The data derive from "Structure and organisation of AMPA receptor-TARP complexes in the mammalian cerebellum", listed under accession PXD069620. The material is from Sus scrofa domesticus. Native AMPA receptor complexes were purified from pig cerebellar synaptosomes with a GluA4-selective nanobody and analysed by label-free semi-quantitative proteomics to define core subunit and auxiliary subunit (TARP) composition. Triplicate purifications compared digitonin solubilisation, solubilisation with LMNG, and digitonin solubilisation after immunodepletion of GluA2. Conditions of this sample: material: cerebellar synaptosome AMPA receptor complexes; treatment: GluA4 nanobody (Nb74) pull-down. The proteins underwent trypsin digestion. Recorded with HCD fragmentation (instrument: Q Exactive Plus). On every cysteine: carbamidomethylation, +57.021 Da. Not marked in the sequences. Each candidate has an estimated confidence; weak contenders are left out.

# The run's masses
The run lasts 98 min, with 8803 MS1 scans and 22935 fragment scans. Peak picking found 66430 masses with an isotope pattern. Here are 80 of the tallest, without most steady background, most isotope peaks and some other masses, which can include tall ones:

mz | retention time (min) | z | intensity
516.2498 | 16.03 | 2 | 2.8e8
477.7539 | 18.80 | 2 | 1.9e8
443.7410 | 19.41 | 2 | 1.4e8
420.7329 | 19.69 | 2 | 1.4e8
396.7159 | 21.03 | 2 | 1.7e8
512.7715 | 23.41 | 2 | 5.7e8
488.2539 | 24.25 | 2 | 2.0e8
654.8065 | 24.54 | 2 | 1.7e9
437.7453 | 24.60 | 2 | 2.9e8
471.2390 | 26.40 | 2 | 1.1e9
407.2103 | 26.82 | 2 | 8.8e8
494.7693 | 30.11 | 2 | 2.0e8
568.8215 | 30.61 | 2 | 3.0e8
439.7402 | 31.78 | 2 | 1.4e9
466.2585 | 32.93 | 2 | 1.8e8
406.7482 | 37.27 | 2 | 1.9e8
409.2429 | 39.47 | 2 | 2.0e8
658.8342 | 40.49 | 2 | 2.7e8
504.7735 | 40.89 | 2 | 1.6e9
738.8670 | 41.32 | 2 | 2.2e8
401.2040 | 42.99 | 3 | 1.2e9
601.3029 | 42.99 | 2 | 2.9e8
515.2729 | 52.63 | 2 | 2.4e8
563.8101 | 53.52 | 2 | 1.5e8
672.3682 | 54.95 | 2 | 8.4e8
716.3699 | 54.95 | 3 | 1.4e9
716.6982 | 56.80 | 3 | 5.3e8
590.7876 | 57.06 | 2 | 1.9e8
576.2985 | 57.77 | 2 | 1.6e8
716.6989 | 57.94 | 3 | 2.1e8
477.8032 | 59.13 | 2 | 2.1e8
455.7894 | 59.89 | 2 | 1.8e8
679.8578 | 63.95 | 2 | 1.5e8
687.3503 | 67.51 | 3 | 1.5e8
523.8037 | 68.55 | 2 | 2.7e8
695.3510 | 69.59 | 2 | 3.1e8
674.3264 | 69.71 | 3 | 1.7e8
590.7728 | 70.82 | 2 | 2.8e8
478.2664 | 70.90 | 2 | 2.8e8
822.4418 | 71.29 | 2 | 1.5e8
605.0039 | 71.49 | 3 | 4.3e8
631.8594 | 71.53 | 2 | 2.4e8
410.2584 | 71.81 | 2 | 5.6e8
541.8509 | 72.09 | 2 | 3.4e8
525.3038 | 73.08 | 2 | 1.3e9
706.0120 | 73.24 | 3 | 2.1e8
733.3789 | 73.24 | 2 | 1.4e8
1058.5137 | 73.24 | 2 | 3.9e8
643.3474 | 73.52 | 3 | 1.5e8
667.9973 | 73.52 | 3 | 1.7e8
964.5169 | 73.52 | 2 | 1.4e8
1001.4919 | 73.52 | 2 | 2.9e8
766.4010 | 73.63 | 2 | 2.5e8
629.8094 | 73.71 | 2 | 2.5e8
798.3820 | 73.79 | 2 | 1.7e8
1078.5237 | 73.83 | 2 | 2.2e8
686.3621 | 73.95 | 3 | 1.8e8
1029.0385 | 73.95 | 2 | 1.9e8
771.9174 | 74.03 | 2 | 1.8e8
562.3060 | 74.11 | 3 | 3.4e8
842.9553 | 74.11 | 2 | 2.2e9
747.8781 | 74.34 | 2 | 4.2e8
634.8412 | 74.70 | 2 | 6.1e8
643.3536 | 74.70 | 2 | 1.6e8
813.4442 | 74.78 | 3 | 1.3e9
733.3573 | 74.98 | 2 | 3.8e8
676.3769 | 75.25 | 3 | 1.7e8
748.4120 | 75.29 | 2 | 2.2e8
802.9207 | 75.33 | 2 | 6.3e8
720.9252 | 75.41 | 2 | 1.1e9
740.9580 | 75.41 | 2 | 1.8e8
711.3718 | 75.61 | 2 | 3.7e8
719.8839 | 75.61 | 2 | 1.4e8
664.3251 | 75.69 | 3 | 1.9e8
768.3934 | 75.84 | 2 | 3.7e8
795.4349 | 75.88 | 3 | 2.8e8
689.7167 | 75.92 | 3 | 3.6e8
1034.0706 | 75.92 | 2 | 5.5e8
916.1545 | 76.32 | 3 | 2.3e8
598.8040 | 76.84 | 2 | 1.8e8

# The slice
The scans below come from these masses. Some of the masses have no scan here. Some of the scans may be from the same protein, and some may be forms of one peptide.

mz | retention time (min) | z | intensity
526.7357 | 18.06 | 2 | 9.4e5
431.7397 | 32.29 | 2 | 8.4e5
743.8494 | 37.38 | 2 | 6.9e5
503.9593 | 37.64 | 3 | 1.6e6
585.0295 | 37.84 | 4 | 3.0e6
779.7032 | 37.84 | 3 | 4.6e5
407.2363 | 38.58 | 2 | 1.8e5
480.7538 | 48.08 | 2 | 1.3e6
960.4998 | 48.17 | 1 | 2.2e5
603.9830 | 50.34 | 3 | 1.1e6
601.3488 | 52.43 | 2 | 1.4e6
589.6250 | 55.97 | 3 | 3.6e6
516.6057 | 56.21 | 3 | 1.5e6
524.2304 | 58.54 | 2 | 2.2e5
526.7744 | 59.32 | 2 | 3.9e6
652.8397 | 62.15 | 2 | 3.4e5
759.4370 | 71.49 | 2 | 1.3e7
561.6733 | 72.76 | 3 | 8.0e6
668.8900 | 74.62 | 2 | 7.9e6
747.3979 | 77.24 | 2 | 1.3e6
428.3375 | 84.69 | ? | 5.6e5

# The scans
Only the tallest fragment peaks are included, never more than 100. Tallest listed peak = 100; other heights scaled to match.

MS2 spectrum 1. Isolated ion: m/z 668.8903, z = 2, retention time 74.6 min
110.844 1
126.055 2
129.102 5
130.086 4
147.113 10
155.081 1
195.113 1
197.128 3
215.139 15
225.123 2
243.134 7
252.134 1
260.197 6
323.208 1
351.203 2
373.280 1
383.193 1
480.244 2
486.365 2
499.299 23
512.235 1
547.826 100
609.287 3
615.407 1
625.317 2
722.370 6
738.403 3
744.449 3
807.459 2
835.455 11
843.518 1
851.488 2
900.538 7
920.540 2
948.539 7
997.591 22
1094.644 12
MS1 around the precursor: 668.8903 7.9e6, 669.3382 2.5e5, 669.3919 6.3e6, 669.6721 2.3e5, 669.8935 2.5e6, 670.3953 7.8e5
Assignments: y1-H2O = 129.102, y1-NH3 = 130.086, y1 = 147.113, internal PG = 155.081, internal PP = 195.113, a2 = 215.139, b2-H2O = 225.123, b2 = 243.134, internal PPG = 252.134, y2 = 260.197, internal PPGV = 351.203, y3 = 373.280, internal PGVE = 383.193, internal PPGVE = 480.244, y4 = 486.365, y9(2+) = 499.299, internal PGVEE = 512.235, y10(2+) = 547.826, internal PPGVEE = 609.287, y5 = 615.407, internal PGVEEL = 625.317, b7 = 722.370, y6 = 744.449, y7 = 843.518, y8 = 900.538, y9 = 997.591, y10 = 1094.644
Leading candidate: ELPPGVEELLLK
Chance of being right: 99%
Protein: Major vault protein (MVP, A0A4X1TW99)

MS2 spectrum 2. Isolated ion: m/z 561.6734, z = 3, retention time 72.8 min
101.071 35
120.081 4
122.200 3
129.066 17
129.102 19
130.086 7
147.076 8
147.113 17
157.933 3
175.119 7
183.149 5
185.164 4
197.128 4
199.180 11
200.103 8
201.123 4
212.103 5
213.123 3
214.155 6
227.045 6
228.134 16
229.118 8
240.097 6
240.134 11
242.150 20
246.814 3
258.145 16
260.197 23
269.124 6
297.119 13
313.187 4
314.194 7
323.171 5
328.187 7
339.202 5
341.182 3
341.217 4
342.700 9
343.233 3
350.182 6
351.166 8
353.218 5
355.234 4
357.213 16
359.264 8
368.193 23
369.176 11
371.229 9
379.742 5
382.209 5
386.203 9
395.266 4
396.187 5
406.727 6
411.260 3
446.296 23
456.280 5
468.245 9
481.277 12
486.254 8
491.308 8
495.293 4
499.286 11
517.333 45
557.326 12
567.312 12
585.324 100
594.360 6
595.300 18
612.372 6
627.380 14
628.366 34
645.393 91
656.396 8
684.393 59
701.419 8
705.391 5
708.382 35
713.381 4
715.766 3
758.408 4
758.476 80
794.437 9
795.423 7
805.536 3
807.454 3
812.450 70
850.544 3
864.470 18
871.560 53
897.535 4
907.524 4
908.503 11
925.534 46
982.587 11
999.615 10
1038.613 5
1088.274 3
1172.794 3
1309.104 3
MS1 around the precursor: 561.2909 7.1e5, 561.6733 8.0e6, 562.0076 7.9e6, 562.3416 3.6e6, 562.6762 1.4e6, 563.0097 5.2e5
Assignments: immonium Q = 101.071, y1-H2O = 129.102, y1-NH3 = 130.086, y1 = 147.113, internal QA = 200.103, internal EV-CO = 201.123, internal QI-CO = 214.155, internal VQ = 228.134, internal EV = 229.118, b2-H2O = 240.134, internal QI = 242.150, b2 = 258.145, y2 = 260.197, internal IQA = 313.187, y6-H2O(2+) = 314.194, internal VEV = 328.187, b3-H2O = 339.202, internal VQI = 341.217, b6(2+) = 342.700, internal QII = 355.234, b3 = 357.213, y3 = 359.264, y7-NH3(2+) = 371.229, y7(2+) = 379.742, internal QASV = 386.203, b7(2+) = 406.727, y4 = 446.296, b4-H2O = 468.245, b4 = 486.254, y9-H2O(2+) = 491.308, y5 = 517.333, a5 = 557.326, b5-H2O = 567.312, b5 = 585.324, y6-H2O = 627.380, y6-NH3 = 628.366, y6 = 645.393, a6 = 656.396, b6 = 684.393, y7 = 758.476, b7-H2O = 794.437, b7-NH3 = 795.423, b7 = 812.450, y8 = 871.560, a8 = 897.535, b8-H2O = 907.524, b8-NH3 = 908.503, b8 = 925.534, y9-NH3 = 982.587, y9 = 999.615, b9 = 1038.613
Leading candidate: KEVEVVQIIQASVIK
Chance of being right: 99%
Protein: Major vault protein (MVP, A0A4X1TW99)
Probable co-eluting peptide: EQGVLSFWR (2+, m/z 561.29): y1 = 175.119, y4 = 595.300, y5 = 708.382, y6 = 807.454, y7 = 864.470

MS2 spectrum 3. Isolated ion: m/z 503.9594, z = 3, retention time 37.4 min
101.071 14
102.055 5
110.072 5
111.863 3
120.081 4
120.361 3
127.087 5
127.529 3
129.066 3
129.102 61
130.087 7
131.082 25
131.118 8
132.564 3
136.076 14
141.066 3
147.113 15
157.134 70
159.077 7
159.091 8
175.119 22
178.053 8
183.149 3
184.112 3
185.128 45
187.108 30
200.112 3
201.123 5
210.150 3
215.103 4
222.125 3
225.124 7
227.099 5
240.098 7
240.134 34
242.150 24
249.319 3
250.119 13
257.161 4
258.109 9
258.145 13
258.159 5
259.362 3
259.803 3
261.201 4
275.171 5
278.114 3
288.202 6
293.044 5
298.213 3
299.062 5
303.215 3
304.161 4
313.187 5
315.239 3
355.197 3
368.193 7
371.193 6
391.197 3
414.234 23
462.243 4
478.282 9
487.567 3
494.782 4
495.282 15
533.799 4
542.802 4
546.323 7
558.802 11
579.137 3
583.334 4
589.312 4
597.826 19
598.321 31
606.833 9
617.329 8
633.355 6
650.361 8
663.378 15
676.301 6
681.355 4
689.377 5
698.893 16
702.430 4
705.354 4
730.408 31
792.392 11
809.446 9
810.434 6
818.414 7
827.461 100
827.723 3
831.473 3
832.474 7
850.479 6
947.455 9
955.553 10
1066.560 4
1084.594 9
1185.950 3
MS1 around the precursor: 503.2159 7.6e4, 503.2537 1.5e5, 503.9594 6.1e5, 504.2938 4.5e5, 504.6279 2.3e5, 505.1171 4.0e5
Assignments: immonium Q = 101.071, immonium E = 102.055, y1-H2O = 129.102, y1-NH3 = 130.087, internal GT-CO = 131.082, internal GT-H2O = 141.066, y1 = 147.113, a2 = 157.134, internal GT = 159.077, b2 = 185.128, internal QE-H2O = 240.098, internal LQ = 242.150, y2-H2O = 257.161, internal QE = 258.109, y2-NH3 = 258.145, y2 = 275.171, b3 = 298.213, internal ALQ = 313.187, internal EKP = 355.197, internal LQE = 371.193, y8(2+) = 414.234, y9(2+) = 478.282, y10-H2O(2+) = 533.799, y10(2+) = 542.802, y5 = 546.323, y11-H2O(2+) = 597.826, y11-NH3(2+) = 598.321, y11(2+) = 606.833, y6 = 633.355, y12(2+) = 663.378, y13(2+) = 698.893, y7 = 730.408, y8-H2O = 809.446, y8-NH3 = 810.434, y8 = 827.461, y9 = 955.553, y10 = 1084.594
Leading candidate: LALQEKPPSGTLQK
Chance of being right: 99%
Protein: Glypican-1 (A0A480Z1Y8)

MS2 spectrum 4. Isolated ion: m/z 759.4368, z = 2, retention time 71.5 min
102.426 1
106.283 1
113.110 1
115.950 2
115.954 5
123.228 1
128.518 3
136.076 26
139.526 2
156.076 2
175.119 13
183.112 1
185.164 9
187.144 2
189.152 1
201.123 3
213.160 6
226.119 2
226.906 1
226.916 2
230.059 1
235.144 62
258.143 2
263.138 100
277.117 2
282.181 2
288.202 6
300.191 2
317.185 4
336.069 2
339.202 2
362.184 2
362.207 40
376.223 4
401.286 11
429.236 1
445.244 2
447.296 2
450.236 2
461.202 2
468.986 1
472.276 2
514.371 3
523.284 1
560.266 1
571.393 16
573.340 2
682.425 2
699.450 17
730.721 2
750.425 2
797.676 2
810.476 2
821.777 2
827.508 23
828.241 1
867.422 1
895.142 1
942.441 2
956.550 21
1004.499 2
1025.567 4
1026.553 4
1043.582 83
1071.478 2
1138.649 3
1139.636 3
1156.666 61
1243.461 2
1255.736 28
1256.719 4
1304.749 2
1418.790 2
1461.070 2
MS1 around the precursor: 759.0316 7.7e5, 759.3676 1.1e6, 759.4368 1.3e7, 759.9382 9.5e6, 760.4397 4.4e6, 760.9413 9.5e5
Assignments: immonium Y = 136.076, y1 = 175.119, internal LS-H2O = 183.112, internal VL-CO = 185.164, internal LS = 201.123, internal VL = 213.160, a2 = 235.144, b2 = 263.138, internal VLS-H2O = 282.181, y2 = 288.202, internal VLS = 300.191, b3 = 362.207, internal YVL = 376.223, y3 = 401.286, internal VLSE = 429.236, y4 = 514.371, y5 = 571.393, y6-NH3 = 682.425, y6 = 699.450, precursor-H2O(2+) = 750.425, y7-NH3 = 810.476, y7 = 827.508, y8 = 956.550, b9 = 1004.499, y9-H2O = 1025.567, y9-NH3 = 1026.553, y9 = 1043.582, y10-H2O = 1138.649, y10-NH3 = 1139.636, y10 = 1156.666, y11 = 1255.736, y12 = 1418.790
Leading candidate: VYVLSEQQGLLLR
Chance of being right: 99%
Protein: Major vault protein (MVP, A0A4X1TW99)

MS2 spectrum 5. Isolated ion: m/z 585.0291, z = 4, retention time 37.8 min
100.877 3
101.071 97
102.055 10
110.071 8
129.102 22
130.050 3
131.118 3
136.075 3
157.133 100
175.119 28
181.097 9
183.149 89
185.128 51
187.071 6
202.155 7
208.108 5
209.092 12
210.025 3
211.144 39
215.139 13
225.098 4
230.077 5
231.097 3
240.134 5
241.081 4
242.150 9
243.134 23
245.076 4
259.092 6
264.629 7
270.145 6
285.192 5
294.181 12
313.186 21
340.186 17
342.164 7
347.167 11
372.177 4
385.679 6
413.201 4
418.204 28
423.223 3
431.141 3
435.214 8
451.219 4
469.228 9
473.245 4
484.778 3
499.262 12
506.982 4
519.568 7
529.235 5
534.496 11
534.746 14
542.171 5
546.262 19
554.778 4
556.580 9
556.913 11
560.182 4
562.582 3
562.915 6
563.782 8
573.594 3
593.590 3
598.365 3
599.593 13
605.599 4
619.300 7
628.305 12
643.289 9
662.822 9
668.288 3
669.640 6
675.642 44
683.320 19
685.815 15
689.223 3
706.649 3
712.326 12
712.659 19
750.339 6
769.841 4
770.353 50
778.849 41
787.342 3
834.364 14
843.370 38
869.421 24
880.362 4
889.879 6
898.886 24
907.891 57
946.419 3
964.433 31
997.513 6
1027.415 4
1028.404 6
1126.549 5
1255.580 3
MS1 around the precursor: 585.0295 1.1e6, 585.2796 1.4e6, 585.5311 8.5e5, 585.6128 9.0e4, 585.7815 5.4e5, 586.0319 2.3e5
Assignments: immonium Q = 101.071, immonium E = 102.055, immonium H = 110.071, a2 = 157.133, y1 = 175.119, internal PL-CO = 183.149, b2 = 185.128, internal EG = 187.071, internal PL = 211.144, internal LE-CO = 215.139, internal SH = 225.098, internal EE-CO = 231.097, internal EE-H2O = 241.081, internal LQ = 242.150, internal LE = 243.134, internal ED = 245.076, internal EE = 259.092, y5-H2O(2+) = 264.629, a3 = 285.192, b3 = 313.186, internal PLE = 340.186, y6(2+) = 342.164, y3 = 347.167, internal LEE = 372.177, y7(2+) = 385.679, y4 = 418.204, internal EGED = 431.141, y8(2+) = 435.214, internal PLEE = 469.228, y9(2+) = 499.262, y18(4+) = 506.982, y14(3+) = 519.568, y5-NH3 = 529.235, y5 = 546.262, y10-H2O(2+) = 554.778, y15(3+) = 562.582, y15(3+) iso1 = 562.915, y10(2+) = 563.782, y16(3+) = 605.599, y11-H2O(2+) = 619.300, y11(2+) = 628.305, y17(3+) = 643.289, y18(3+) = 675.642, y6 = 683.320, y12(2+) = 685.815, y13(2+) = 750.339, y14-H2O(2+) = 769.841, y7 = 770.353, y14(2+) = 778.849, y15-H2O(2+) = 834.364, y15(2+) = 843.370, y8 = 869.421, y16-H2O(2+) = 898.886, y16(2+) = 907.891, y17(2+) = 964.433, y9 = 997.513, y10 = 1126.549
Leading candidate: ALQPLEEGEDEEKVSHQAGDR
Chance of being right: 99%
Protein: Major vault protein (MVP, A0A4X1TW99)

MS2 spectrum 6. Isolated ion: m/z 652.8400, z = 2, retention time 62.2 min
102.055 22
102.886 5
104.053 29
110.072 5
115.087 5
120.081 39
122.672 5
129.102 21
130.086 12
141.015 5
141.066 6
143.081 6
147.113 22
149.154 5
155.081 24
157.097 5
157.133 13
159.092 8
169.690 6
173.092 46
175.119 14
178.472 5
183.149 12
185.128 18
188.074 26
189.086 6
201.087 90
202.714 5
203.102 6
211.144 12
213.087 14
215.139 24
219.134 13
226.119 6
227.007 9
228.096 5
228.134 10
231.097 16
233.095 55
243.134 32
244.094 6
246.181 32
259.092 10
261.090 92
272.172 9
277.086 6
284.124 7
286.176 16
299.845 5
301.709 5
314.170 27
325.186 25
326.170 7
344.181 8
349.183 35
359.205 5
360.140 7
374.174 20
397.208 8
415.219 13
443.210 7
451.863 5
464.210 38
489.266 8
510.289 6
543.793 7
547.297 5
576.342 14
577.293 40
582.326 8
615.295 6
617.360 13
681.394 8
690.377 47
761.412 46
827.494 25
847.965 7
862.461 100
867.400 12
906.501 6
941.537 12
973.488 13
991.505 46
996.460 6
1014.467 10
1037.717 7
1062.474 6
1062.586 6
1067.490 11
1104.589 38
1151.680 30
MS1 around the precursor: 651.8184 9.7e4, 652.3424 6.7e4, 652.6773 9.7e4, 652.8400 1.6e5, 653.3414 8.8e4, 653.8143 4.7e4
Assignments: immonium E = 102.055, a2 = 173.092, y1 = 175.119, b2 = 201.087, a3 = 286.176, b3 = 314.170, internal LET-H2O = 326.170, internal LET = 344.181, y3 = 349.183, a4 = 415.219, b4 = 443.210, y4 = 464.210, y10-H2O(2+) = 543.793, y5 = 577.293, b6 = 615.295, y6 = 690.377, y7 = 761.412, y8 = 862.461, y9-H2O = 973.488, y9 = 991.505, y10 = 1104.589
Leading candidate: AELETALLDSSR
Chance of being right: 99%
Protein: Glypican-1 (A0A480Z1Y8)

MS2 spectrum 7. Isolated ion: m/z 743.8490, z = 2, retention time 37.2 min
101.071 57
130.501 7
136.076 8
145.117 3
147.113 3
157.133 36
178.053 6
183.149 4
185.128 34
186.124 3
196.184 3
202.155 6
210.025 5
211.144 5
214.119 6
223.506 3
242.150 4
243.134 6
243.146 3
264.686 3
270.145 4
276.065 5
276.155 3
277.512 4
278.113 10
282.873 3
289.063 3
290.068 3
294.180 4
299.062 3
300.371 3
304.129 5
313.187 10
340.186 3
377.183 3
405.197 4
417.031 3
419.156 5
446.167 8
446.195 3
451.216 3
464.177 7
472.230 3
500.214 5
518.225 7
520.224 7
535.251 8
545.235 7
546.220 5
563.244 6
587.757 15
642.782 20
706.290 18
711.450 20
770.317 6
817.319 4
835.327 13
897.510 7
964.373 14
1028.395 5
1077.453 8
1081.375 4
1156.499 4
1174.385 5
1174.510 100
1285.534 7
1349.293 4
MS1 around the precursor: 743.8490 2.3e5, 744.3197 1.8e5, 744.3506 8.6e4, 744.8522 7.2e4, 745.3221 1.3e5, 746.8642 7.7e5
Compared with scan 5, the neutral mass is about 850.40 Da lighter. Recurring here: that scan's b2 and b3. Moved by the same mass: that scan's y9 to 147.113 (y1 here).
Assignments: immonium Q = 101.071, y1 = 147.113, a2 = 157.133, internal PL-CO = 183.149, b2 = 185.128, internal PL = 211.144, internal LQ = 242.150, internal LE = 243.134, y2 = 276.155, b3 = 313.187, internal PLE = 340.186, y3 = 405.197, y4 = 520.224, y10(2+) = 587.757, y11-H2O(2+) = 642.782, y6 = 706.290, y7-H2O = 817.319, y7 = 835.327, y8 = 964.373, y9 = 1077.453, y10-H2O = 1156.499, y10 = 1174.510, y11-NH3 = 1285.534
Leading candidate: ALQPLEEGEDEEK
Chance of being right: 99%
Protein: Major vault protein (MVP, A0A4X1TW99)

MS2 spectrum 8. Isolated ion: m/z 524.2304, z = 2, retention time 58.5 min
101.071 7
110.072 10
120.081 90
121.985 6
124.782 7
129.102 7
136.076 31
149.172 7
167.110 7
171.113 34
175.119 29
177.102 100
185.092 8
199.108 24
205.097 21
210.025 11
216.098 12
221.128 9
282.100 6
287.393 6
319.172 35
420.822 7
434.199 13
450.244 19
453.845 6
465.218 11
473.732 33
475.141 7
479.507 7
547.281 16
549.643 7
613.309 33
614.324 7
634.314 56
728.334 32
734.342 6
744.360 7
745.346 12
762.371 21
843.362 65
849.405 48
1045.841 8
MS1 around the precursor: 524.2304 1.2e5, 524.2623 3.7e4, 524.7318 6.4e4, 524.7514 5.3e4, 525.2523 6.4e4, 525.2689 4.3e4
Assignments: immonium Q = 101.071, immonium F = 120.081, immonium Y = 136.076, y1 = 175.119, a2 = 177.102, b2 = 205.097, y3 = 450.244, y4 = 613.309, y5 = 728.334, y6 = 843.362
Leading candidate: GFDDYFQR
Chance of being right: 99%
Protein: Glypican-1 (A0A480Z1Y8)

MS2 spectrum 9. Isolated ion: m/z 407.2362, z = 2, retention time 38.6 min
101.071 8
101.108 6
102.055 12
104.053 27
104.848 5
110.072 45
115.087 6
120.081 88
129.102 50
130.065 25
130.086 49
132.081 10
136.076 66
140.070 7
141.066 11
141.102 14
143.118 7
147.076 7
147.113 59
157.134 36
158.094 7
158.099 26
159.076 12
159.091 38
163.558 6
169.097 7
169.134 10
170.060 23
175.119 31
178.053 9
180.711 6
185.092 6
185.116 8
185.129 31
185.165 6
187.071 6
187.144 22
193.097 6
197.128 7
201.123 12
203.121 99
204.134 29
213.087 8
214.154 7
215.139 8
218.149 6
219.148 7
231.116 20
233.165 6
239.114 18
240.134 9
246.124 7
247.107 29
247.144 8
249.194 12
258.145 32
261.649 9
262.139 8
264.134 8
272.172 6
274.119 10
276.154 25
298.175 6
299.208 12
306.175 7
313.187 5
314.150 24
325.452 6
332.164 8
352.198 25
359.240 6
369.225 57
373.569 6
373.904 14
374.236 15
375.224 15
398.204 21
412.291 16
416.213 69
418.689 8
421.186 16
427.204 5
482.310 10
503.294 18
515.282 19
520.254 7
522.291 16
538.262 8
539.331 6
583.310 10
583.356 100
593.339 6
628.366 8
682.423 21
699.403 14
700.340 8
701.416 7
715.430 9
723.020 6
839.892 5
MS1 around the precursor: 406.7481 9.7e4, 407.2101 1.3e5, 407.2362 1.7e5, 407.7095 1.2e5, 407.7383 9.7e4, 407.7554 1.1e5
Assignments: immonium M = 104.053, y1-NH3 = 158.094, y1 = 175.119, a2 = 203.121, b2 = 231.116, y2 = 272.172, b3-H2O = 314.150, b3 = 332.164, y3-NH3 = 352.198, y3 = 369.225, y4 = 482.310, y5 = 583.356, y6 = 682.423
Leading candidate: MVTIPPR
Chance of being right: 99%
Protein: Major vault protein (MVP, A0A4X1TW99)

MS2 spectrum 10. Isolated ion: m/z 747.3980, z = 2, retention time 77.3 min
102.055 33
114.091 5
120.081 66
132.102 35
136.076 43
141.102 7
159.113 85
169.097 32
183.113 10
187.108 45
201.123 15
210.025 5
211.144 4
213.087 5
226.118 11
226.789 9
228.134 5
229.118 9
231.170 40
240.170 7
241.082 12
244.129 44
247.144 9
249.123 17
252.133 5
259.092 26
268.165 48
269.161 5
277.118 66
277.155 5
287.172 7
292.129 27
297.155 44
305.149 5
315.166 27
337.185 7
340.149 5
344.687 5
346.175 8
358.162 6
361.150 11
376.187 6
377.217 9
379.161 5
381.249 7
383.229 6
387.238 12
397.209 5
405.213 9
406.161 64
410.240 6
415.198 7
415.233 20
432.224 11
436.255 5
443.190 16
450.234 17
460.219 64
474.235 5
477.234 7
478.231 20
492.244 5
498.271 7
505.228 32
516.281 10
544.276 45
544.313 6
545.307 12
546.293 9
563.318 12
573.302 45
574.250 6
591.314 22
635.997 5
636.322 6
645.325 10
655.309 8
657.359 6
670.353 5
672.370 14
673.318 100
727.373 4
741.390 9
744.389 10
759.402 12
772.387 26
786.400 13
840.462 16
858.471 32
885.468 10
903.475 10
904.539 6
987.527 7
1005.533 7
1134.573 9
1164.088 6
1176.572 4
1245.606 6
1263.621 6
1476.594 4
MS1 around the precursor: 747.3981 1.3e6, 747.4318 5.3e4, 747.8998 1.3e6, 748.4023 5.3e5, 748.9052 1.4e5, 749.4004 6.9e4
Assignments: immonium E = 102.055, y1-H2O = 114.091, immonium F = 120.081, y1 = 132.102, immonium Y = 136.076, a2 = 159.113, b2-H2O = 169.097, b2 = 187.108, internal EV-CO = 201.123, internal LP = 211.144, b3-H2O = 226.118, internal VGA = 228.134, internal EV = 229.118, y2 = 231.170, internal EE-H2O = 241.082, b3 = 244.129, internal VF = 247.144, internal FE-CO = 249.123, internal EE = 259.092, internal PAV = 268.165, internal FE = 277.118, internal YL = 277.155, a4 = 287.172, internal GAY = 292.129, b4-H2O = 297.155, b4 = 315.166, internal EEV-H2O = 340.149, internal EEV = 358.162, internal VFE = 376.187, internal LPAV = 381.249, internal GAYL = 405.213, internal FEE = 406.161, internal PAVF = 415.233, a5 = 450.234, b5-H2O = 460.219, b5 = 478.231, internal VFEE = 505.228, internal PAVFE = 544.276, a6 = 563.318, b6-H2O = 573.302, b6 = 591.314, y5 = 636.322, b7-H2O = 670.353, internal PAVFEE = 673.318, b8-H2O = 741.390, b8 = 759.402, b9-H2O = 840.462, b9 = 858.471, y8-H2O = 885.468, y8 = 903.475, b10-H2O = 987.527, b10 = 1005.533, b11 = 1134.573, b12-H2O = 1245.606, b12 = 1263.621
Leading candidate: SVGAYLPAVFEEVL
Chance of being right: 99%
Protein: Major vault protein (MVP, A0A4X1TW99)

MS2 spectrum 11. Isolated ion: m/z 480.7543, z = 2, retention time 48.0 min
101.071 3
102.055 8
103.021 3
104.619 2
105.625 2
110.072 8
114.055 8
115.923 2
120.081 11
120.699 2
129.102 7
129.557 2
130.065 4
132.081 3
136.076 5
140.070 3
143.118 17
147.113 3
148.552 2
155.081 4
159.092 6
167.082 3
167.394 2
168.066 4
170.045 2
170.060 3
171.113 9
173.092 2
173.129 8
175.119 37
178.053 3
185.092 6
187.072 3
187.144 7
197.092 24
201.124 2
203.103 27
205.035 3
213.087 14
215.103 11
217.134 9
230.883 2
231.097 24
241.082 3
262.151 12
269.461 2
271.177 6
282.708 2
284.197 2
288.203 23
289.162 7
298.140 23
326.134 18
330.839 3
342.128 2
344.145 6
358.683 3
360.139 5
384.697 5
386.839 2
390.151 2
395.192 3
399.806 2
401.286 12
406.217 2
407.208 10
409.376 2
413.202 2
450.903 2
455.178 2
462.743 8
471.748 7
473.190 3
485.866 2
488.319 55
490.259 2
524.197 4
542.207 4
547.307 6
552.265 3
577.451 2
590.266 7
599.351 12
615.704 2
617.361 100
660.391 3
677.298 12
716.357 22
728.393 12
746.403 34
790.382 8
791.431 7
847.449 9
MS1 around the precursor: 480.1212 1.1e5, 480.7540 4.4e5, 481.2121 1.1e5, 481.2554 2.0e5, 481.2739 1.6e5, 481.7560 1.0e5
Assignments: immonium E = 102.055, b1 = 114.055, internal SI-CO = 173.129, y1 = 175.119, b2-H2O = 197.092, internal SI = 201.124, internal TE-CO = 203.103, internal TE-H2O = 213.087, b2 = 215.103, internal TE = 231.097, y2-NH3 = 271.177, y2 = 288.203, b3-H2O = 326.134, internal TEE-H2O = 342.128, b3 = 344.145, internal TEE = 360.139, y3 = 401.286, b4-H2O = 455.178, precursor-H2O(2+) = 471.748, b4 = 473.190, y4 = 488.319, b5-H2O = 542.207, y5-H2O = 599.351, y5 = 617.361, y6-H2O = 728.393, y6 = 746.403, y7 = 847.449
Leading candidate: (ac)-ATEESIIR
Chance of being right: 99%
Protein: Major vault protein (MVP, A0A4X1TW99)

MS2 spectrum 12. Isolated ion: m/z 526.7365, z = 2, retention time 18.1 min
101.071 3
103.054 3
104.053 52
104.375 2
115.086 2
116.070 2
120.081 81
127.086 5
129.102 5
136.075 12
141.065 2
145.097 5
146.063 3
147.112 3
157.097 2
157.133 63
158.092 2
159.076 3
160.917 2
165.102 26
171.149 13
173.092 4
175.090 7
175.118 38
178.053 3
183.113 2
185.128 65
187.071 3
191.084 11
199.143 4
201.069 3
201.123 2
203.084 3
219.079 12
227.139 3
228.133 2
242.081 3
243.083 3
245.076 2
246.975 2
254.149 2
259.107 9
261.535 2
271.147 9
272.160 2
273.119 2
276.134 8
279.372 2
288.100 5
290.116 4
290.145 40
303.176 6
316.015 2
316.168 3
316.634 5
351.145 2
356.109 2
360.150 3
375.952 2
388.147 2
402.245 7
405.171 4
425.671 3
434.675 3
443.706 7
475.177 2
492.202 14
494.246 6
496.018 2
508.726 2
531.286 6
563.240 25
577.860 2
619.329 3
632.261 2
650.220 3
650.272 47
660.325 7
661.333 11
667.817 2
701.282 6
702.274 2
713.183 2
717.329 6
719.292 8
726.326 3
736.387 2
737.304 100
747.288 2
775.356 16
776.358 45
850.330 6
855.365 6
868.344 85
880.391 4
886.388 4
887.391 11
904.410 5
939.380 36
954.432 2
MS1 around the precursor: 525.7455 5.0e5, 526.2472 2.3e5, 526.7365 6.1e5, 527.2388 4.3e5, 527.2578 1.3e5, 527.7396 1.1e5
Assignments: immonium M = 104.053, internal SA-H2O = 141.065, a2 = 157.133, y1-NH3 = 158.092, internal SA = 159.076, internal AM-CO = 175.090, y1 = 175.118, b2 = 185.128, internal MS-CO = 191.084, internal MS-H2O = 201.069, internal AM = 203.084, internal MS = 219.079, y2-NH3 = 273.119, internal AMS = 290.116, y2 = 290.145, b3 = 316.168, y6-H2O(2+) = 316.634, y7-H2O(2+) = 360.150, y3-NH3 = 388.147, y3 = 405.171, y8-H2O(2+) = 425.671, y8(2+) = 434.675, y4-NH3 = 475.177, y4 = 492.202, y5 = 563.240, y6-H2O = 632.261, y6 = 650.272, y7-H2O = 719.292, y7 = 737.304, y8-H2O = 850.330, y8 = 868.344, y9 = 939.380
Leading candidate: LAMSSASDDR
Chance of being right: 99%
Protein: Glypican-1 (A0A480Z1Y8)

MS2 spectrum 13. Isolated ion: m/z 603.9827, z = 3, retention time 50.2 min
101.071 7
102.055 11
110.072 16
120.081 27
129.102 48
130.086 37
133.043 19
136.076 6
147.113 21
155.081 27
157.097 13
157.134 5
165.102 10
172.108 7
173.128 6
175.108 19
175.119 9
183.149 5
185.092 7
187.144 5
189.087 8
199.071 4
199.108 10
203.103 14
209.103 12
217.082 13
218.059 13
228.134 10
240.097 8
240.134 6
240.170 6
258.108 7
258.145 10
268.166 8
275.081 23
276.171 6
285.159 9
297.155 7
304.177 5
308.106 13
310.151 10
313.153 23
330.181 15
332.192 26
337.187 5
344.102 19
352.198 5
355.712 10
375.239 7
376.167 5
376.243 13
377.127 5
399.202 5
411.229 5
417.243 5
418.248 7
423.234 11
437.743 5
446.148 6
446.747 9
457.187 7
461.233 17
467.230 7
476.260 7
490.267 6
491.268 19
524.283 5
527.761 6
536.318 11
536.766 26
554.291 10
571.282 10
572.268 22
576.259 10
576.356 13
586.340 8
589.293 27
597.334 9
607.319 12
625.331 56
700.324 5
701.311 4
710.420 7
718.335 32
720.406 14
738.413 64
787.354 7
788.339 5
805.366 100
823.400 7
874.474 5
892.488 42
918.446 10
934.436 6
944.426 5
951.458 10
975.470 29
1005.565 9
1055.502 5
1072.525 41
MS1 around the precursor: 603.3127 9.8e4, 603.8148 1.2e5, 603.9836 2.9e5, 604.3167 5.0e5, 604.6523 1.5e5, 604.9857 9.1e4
Assignments: immonium Q = 101.071, immonium E = 102.055, immonium H = 110.072, y1-H2O = 129.102, y1-NH3 = 130.086, y1 = 147.113, internal PG = 155.081, a2 = 175.108, b2-H2O = 185.092, internal SE-CO = 189.087, internal SE-H2O = 199.071, b2 = 203.103, internal HA = 209.103, internal SE = 217.082, internal EQ-H2O = 240.097, internal EQ = 258.108, y2-NH3 = 258.145, internal LPG = 268.166, internal THA = 310.151, y3 = 332.192, internal LTH = 352.198, internal LTHA = 423.234, b9-H2O(2+) = 437.743, b9(2+) = 446.747, y4 = 461.233, y10-H2O(2+) = 527.761, y10(2+) = 536.766, b5 = 554.291, y5-H2O = 571.282, y5-NH3 = 572.268, y5 = 589.293, a6 = 597.334, b6-H2O = 607.319, b6 = 625.331, y6-H2O = 700.324, y6-NH3 = 701.311, a7 = 710.420, y6 = 718.335, b7-H2O = 720.406, b7 = 738.413, y7-H2O = 787.354, y7-NH3 = 788.339, y7 = 805.366, b9-H2O = 874.474, b9 = 892.488, y8 = 918.446, y9 = 975.470, b10 = 1005.565, y10-NH3 = 1055.502, y10 = 1072.525
Leading candidate: TTLTHALPGLSEQEGQK
Chance of being right: 99%
Protein: Glypican-1 (A0A480Z1Y8)

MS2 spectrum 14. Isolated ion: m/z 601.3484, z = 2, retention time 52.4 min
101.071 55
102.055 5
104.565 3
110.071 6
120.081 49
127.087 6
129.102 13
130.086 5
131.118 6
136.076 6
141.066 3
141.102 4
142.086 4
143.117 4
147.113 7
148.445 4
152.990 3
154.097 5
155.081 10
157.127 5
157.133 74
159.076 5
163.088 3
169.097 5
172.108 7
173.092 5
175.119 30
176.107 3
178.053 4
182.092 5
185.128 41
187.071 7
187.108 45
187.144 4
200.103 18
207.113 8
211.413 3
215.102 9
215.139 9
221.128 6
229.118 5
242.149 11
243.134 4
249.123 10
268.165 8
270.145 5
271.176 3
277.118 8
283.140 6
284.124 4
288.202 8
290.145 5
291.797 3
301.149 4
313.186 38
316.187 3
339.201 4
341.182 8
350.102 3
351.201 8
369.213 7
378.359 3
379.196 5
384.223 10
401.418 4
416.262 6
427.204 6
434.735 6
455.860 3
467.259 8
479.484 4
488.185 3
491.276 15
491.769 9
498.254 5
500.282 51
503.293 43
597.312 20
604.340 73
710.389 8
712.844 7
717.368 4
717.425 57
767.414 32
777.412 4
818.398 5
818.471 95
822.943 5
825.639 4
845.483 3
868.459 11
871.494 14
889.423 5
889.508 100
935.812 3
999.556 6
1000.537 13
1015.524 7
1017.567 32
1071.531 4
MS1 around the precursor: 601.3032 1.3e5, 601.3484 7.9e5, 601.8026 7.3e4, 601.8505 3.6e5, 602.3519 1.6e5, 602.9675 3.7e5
Assignments: immonium Q = 101.071, internal AT-H2O = 155.081, a2 = 157.133, internal QA-CO = 172.108, internal AT = 173.092, y1 = 175.119, b2 = 185.128, internal TL-CO = 187.144, internal QA = 200.103, internal TL = 215.139, internal LQ = 242.149, y2-NH3 = 271.176, internal QAT-H2O = 283.140, y2 = 288.202, internal QAT = 301.149, b3 = 313.186, internal TLT = 316.187, b4 = 384.223, y3 = 416.262, b5-H2O = 467.259, y9-H2O(2+) = 500.282, y4 = 503.293, y5 = 604.340, y6 = 717.425, y7 = 818.471, y8-H2O = 871.494, y8 = 889.508, y9-H2O = 999.556, y9-NH3 = 1000.537, y9 = 1017.567
Leading candidate: ALQATLTSQLR
Chance of being right: 99%
Protein: Glypican-1 (A0A480Z1Y8)

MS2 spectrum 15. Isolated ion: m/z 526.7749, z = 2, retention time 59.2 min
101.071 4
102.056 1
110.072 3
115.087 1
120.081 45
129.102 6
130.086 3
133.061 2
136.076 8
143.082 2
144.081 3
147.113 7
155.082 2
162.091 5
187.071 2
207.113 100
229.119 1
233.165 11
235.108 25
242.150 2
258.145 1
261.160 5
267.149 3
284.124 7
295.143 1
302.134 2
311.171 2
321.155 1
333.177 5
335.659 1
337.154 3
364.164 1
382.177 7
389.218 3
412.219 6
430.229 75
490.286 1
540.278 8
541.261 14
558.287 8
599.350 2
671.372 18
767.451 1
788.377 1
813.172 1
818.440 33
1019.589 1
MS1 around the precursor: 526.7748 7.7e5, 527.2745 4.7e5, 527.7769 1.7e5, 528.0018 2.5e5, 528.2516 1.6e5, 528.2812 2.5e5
Assignments: immonium Q = 101.071, immonium E = 102.056, immonium F = 120.081, y1-H2O = 129.102, y1-NH3 = 130.086, y1 = 147.113, internal PG = 155.082, internal GE = 187.071, a2 = 207.113, internal FL-CO = 233.165, b2 = 235.108, internal LQ = 242.150, y2-H2O = 258.145, internal FL = 261.160, internal FF-CO = 267.149, internal PGE = 284.124, internal FF = 295.143, y3 = 333.177, b3-H2O = 364.164, b3 = 382.177, internal FLQ = 389.218, y4-H2O = 412.219, y4 = 430.229, y5-H2O = 540.278, y5-NH3 = 541.261, y5 = 558.287, y6 = 671.372, y7 = 818.440
Leading candidate: SFFLQPGEK
Chance of being right: 99%
Protein: Major vault protein (MVP, A0A4X1TW99)

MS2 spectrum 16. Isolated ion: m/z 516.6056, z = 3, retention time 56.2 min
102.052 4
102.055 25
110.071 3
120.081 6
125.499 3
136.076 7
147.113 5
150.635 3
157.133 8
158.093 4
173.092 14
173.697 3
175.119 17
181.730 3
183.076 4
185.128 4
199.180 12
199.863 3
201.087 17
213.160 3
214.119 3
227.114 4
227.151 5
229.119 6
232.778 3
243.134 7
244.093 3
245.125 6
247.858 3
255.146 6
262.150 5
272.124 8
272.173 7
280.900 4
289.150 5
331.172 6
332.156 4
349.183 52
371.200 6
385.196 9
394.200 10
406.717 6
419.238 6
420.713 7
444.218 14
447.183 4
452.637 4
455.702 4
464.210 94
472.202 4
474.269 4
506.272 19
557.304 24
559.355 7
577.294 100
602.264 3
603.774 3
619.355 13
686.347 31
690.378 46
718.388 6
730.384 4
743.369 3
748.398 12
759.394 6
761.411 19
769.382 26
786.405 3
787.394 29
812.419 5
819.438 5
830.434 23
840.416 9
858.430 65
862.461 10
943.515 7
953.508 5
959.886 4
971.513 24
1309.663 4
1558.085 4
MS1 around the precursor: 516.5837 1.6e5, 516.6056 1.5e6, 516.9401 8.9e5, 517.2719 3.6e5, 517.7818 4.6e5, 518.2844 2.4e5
Relative to scan 6, the neutral mass is about 243.13 Da heavier. Recurring here: that scan's y1, y3, y4, y5, y6, y7 and y8. Moved by the same mass: that scan's b2 to 444.218 (b4 here), b3 to 557.304 (b5 here), b4 to 686.347 (b6 here), b6 to 858.430 (b8 here).
Assignments: immonium E = 102.055, internal AL-CO = 157.133, b3(2+) = 158.093, internal TA = 173.092, y1 = 175.119, internal AE-H2O = 183.076, internal AL = 185.128, internal AE = 201.087, b2-NH3 = 227.114, internal LD = 229.119, internal EL = 243.134, y2-NH3 = 245.125, y2 = 262.150, y5(2+) = 289.150, y3-H2O = 331.172, y3-NH3 = 332.156, y3 = 349.183, b7-H2O(2+) = 385.196, b7(2+) = 394.200, b8-H2O(2+) = 420.713, b4 = 444.218, y4-NH3 = 447.183, y4 = 464.210, b5 = 557.304, y5 = 577.294, b6 = 686.347, y6 = 690.378, a7 = 759.394, y7 = 761.411, b7-H2O = 769.382, b7 = 787.394, a8 = 830.434, b8-H2O = 840.416, b8 = 858.430, y8 = 862.461, a9 = 943.515, b9-H2O = 953.508, b9 = 971.513
Leading candidate: SRAELETALLDSSR
Chance of being right: 99%
Protein: Glypican-1 (A0A480Z1Y8)

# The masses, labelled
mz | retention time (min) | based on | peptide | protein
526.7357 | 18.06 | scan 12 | LAMSSASDDR | Glypican-1 (A0A480Z1Y8)
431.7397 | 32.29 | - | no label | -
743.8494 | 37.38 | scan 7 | ALQPLEEGEDEEK | MVP
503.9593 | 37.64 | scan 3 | LALQEKPPSGTLQK | Glypican-1 (A0A480Z1Y8)
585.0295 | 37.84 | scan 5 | ALQPLEEGEDEEKVSHQAGDR | MVP
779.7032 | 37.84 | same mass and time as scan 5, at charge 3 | ALQPLEEGEDEEKVSHQAGDR | MVP
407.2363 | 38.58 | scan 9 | MVTIPPR | MVP
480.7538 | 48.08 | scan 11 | (ac)-ATEESIIR | MVP
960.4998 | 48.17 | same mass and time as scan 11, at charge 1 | (ac)-ATEESIIR | MVP
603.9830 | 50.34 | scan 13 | TTLTHALPGLSEQEGQK | Glypican-1 (A0A480Z1Y8)
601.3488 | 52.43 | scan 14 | ALQATLTSQLR | Glypican-1 (A0A480Z1Y8)
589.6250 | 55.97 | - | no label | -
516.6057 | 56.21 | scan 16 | SRAELETALLDSSR | Glypican-1 (A0A480Z1Y8)
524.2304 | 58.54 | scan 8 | GFDDYFQR | Glypican-1 (A0A480Z1Y8)
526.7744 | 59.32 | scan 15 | SFFLQPGEK | MVP
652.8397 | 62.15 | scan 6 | AELETALLDSSR | Glypican-1 (A0A480Z1Y8)
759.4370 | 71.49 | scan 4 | VYVLSEQQGLLLR | MVP
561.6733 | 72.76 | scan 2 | KEVEVVQIIQASVIK | MVP
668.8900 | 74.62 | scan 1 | ELPPGVEELLLK | MVP
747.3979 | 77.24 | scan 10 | SVGAYLPAVFEEVL | MVP
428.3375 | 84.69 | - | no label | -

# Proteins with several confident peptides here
- Scans 1, 2, 4, 5, 7, 9, 10, 11 and 15: 9 peptides of Major vault protein (MVP, A0A4X1TW99). These scans cover residues 2-9, 50-56, 155-169, 200-213, 307-315, 323-356 and 418-429 of its 900 residues.
- Scans 3, 6, 8, 12, 13, 14 and 16: 7 peptides of Glypican-1 (A0A480Z1Y8). These scans cover residues 254-286, 537-550, 578-587 and 685-701 of its 732 residues.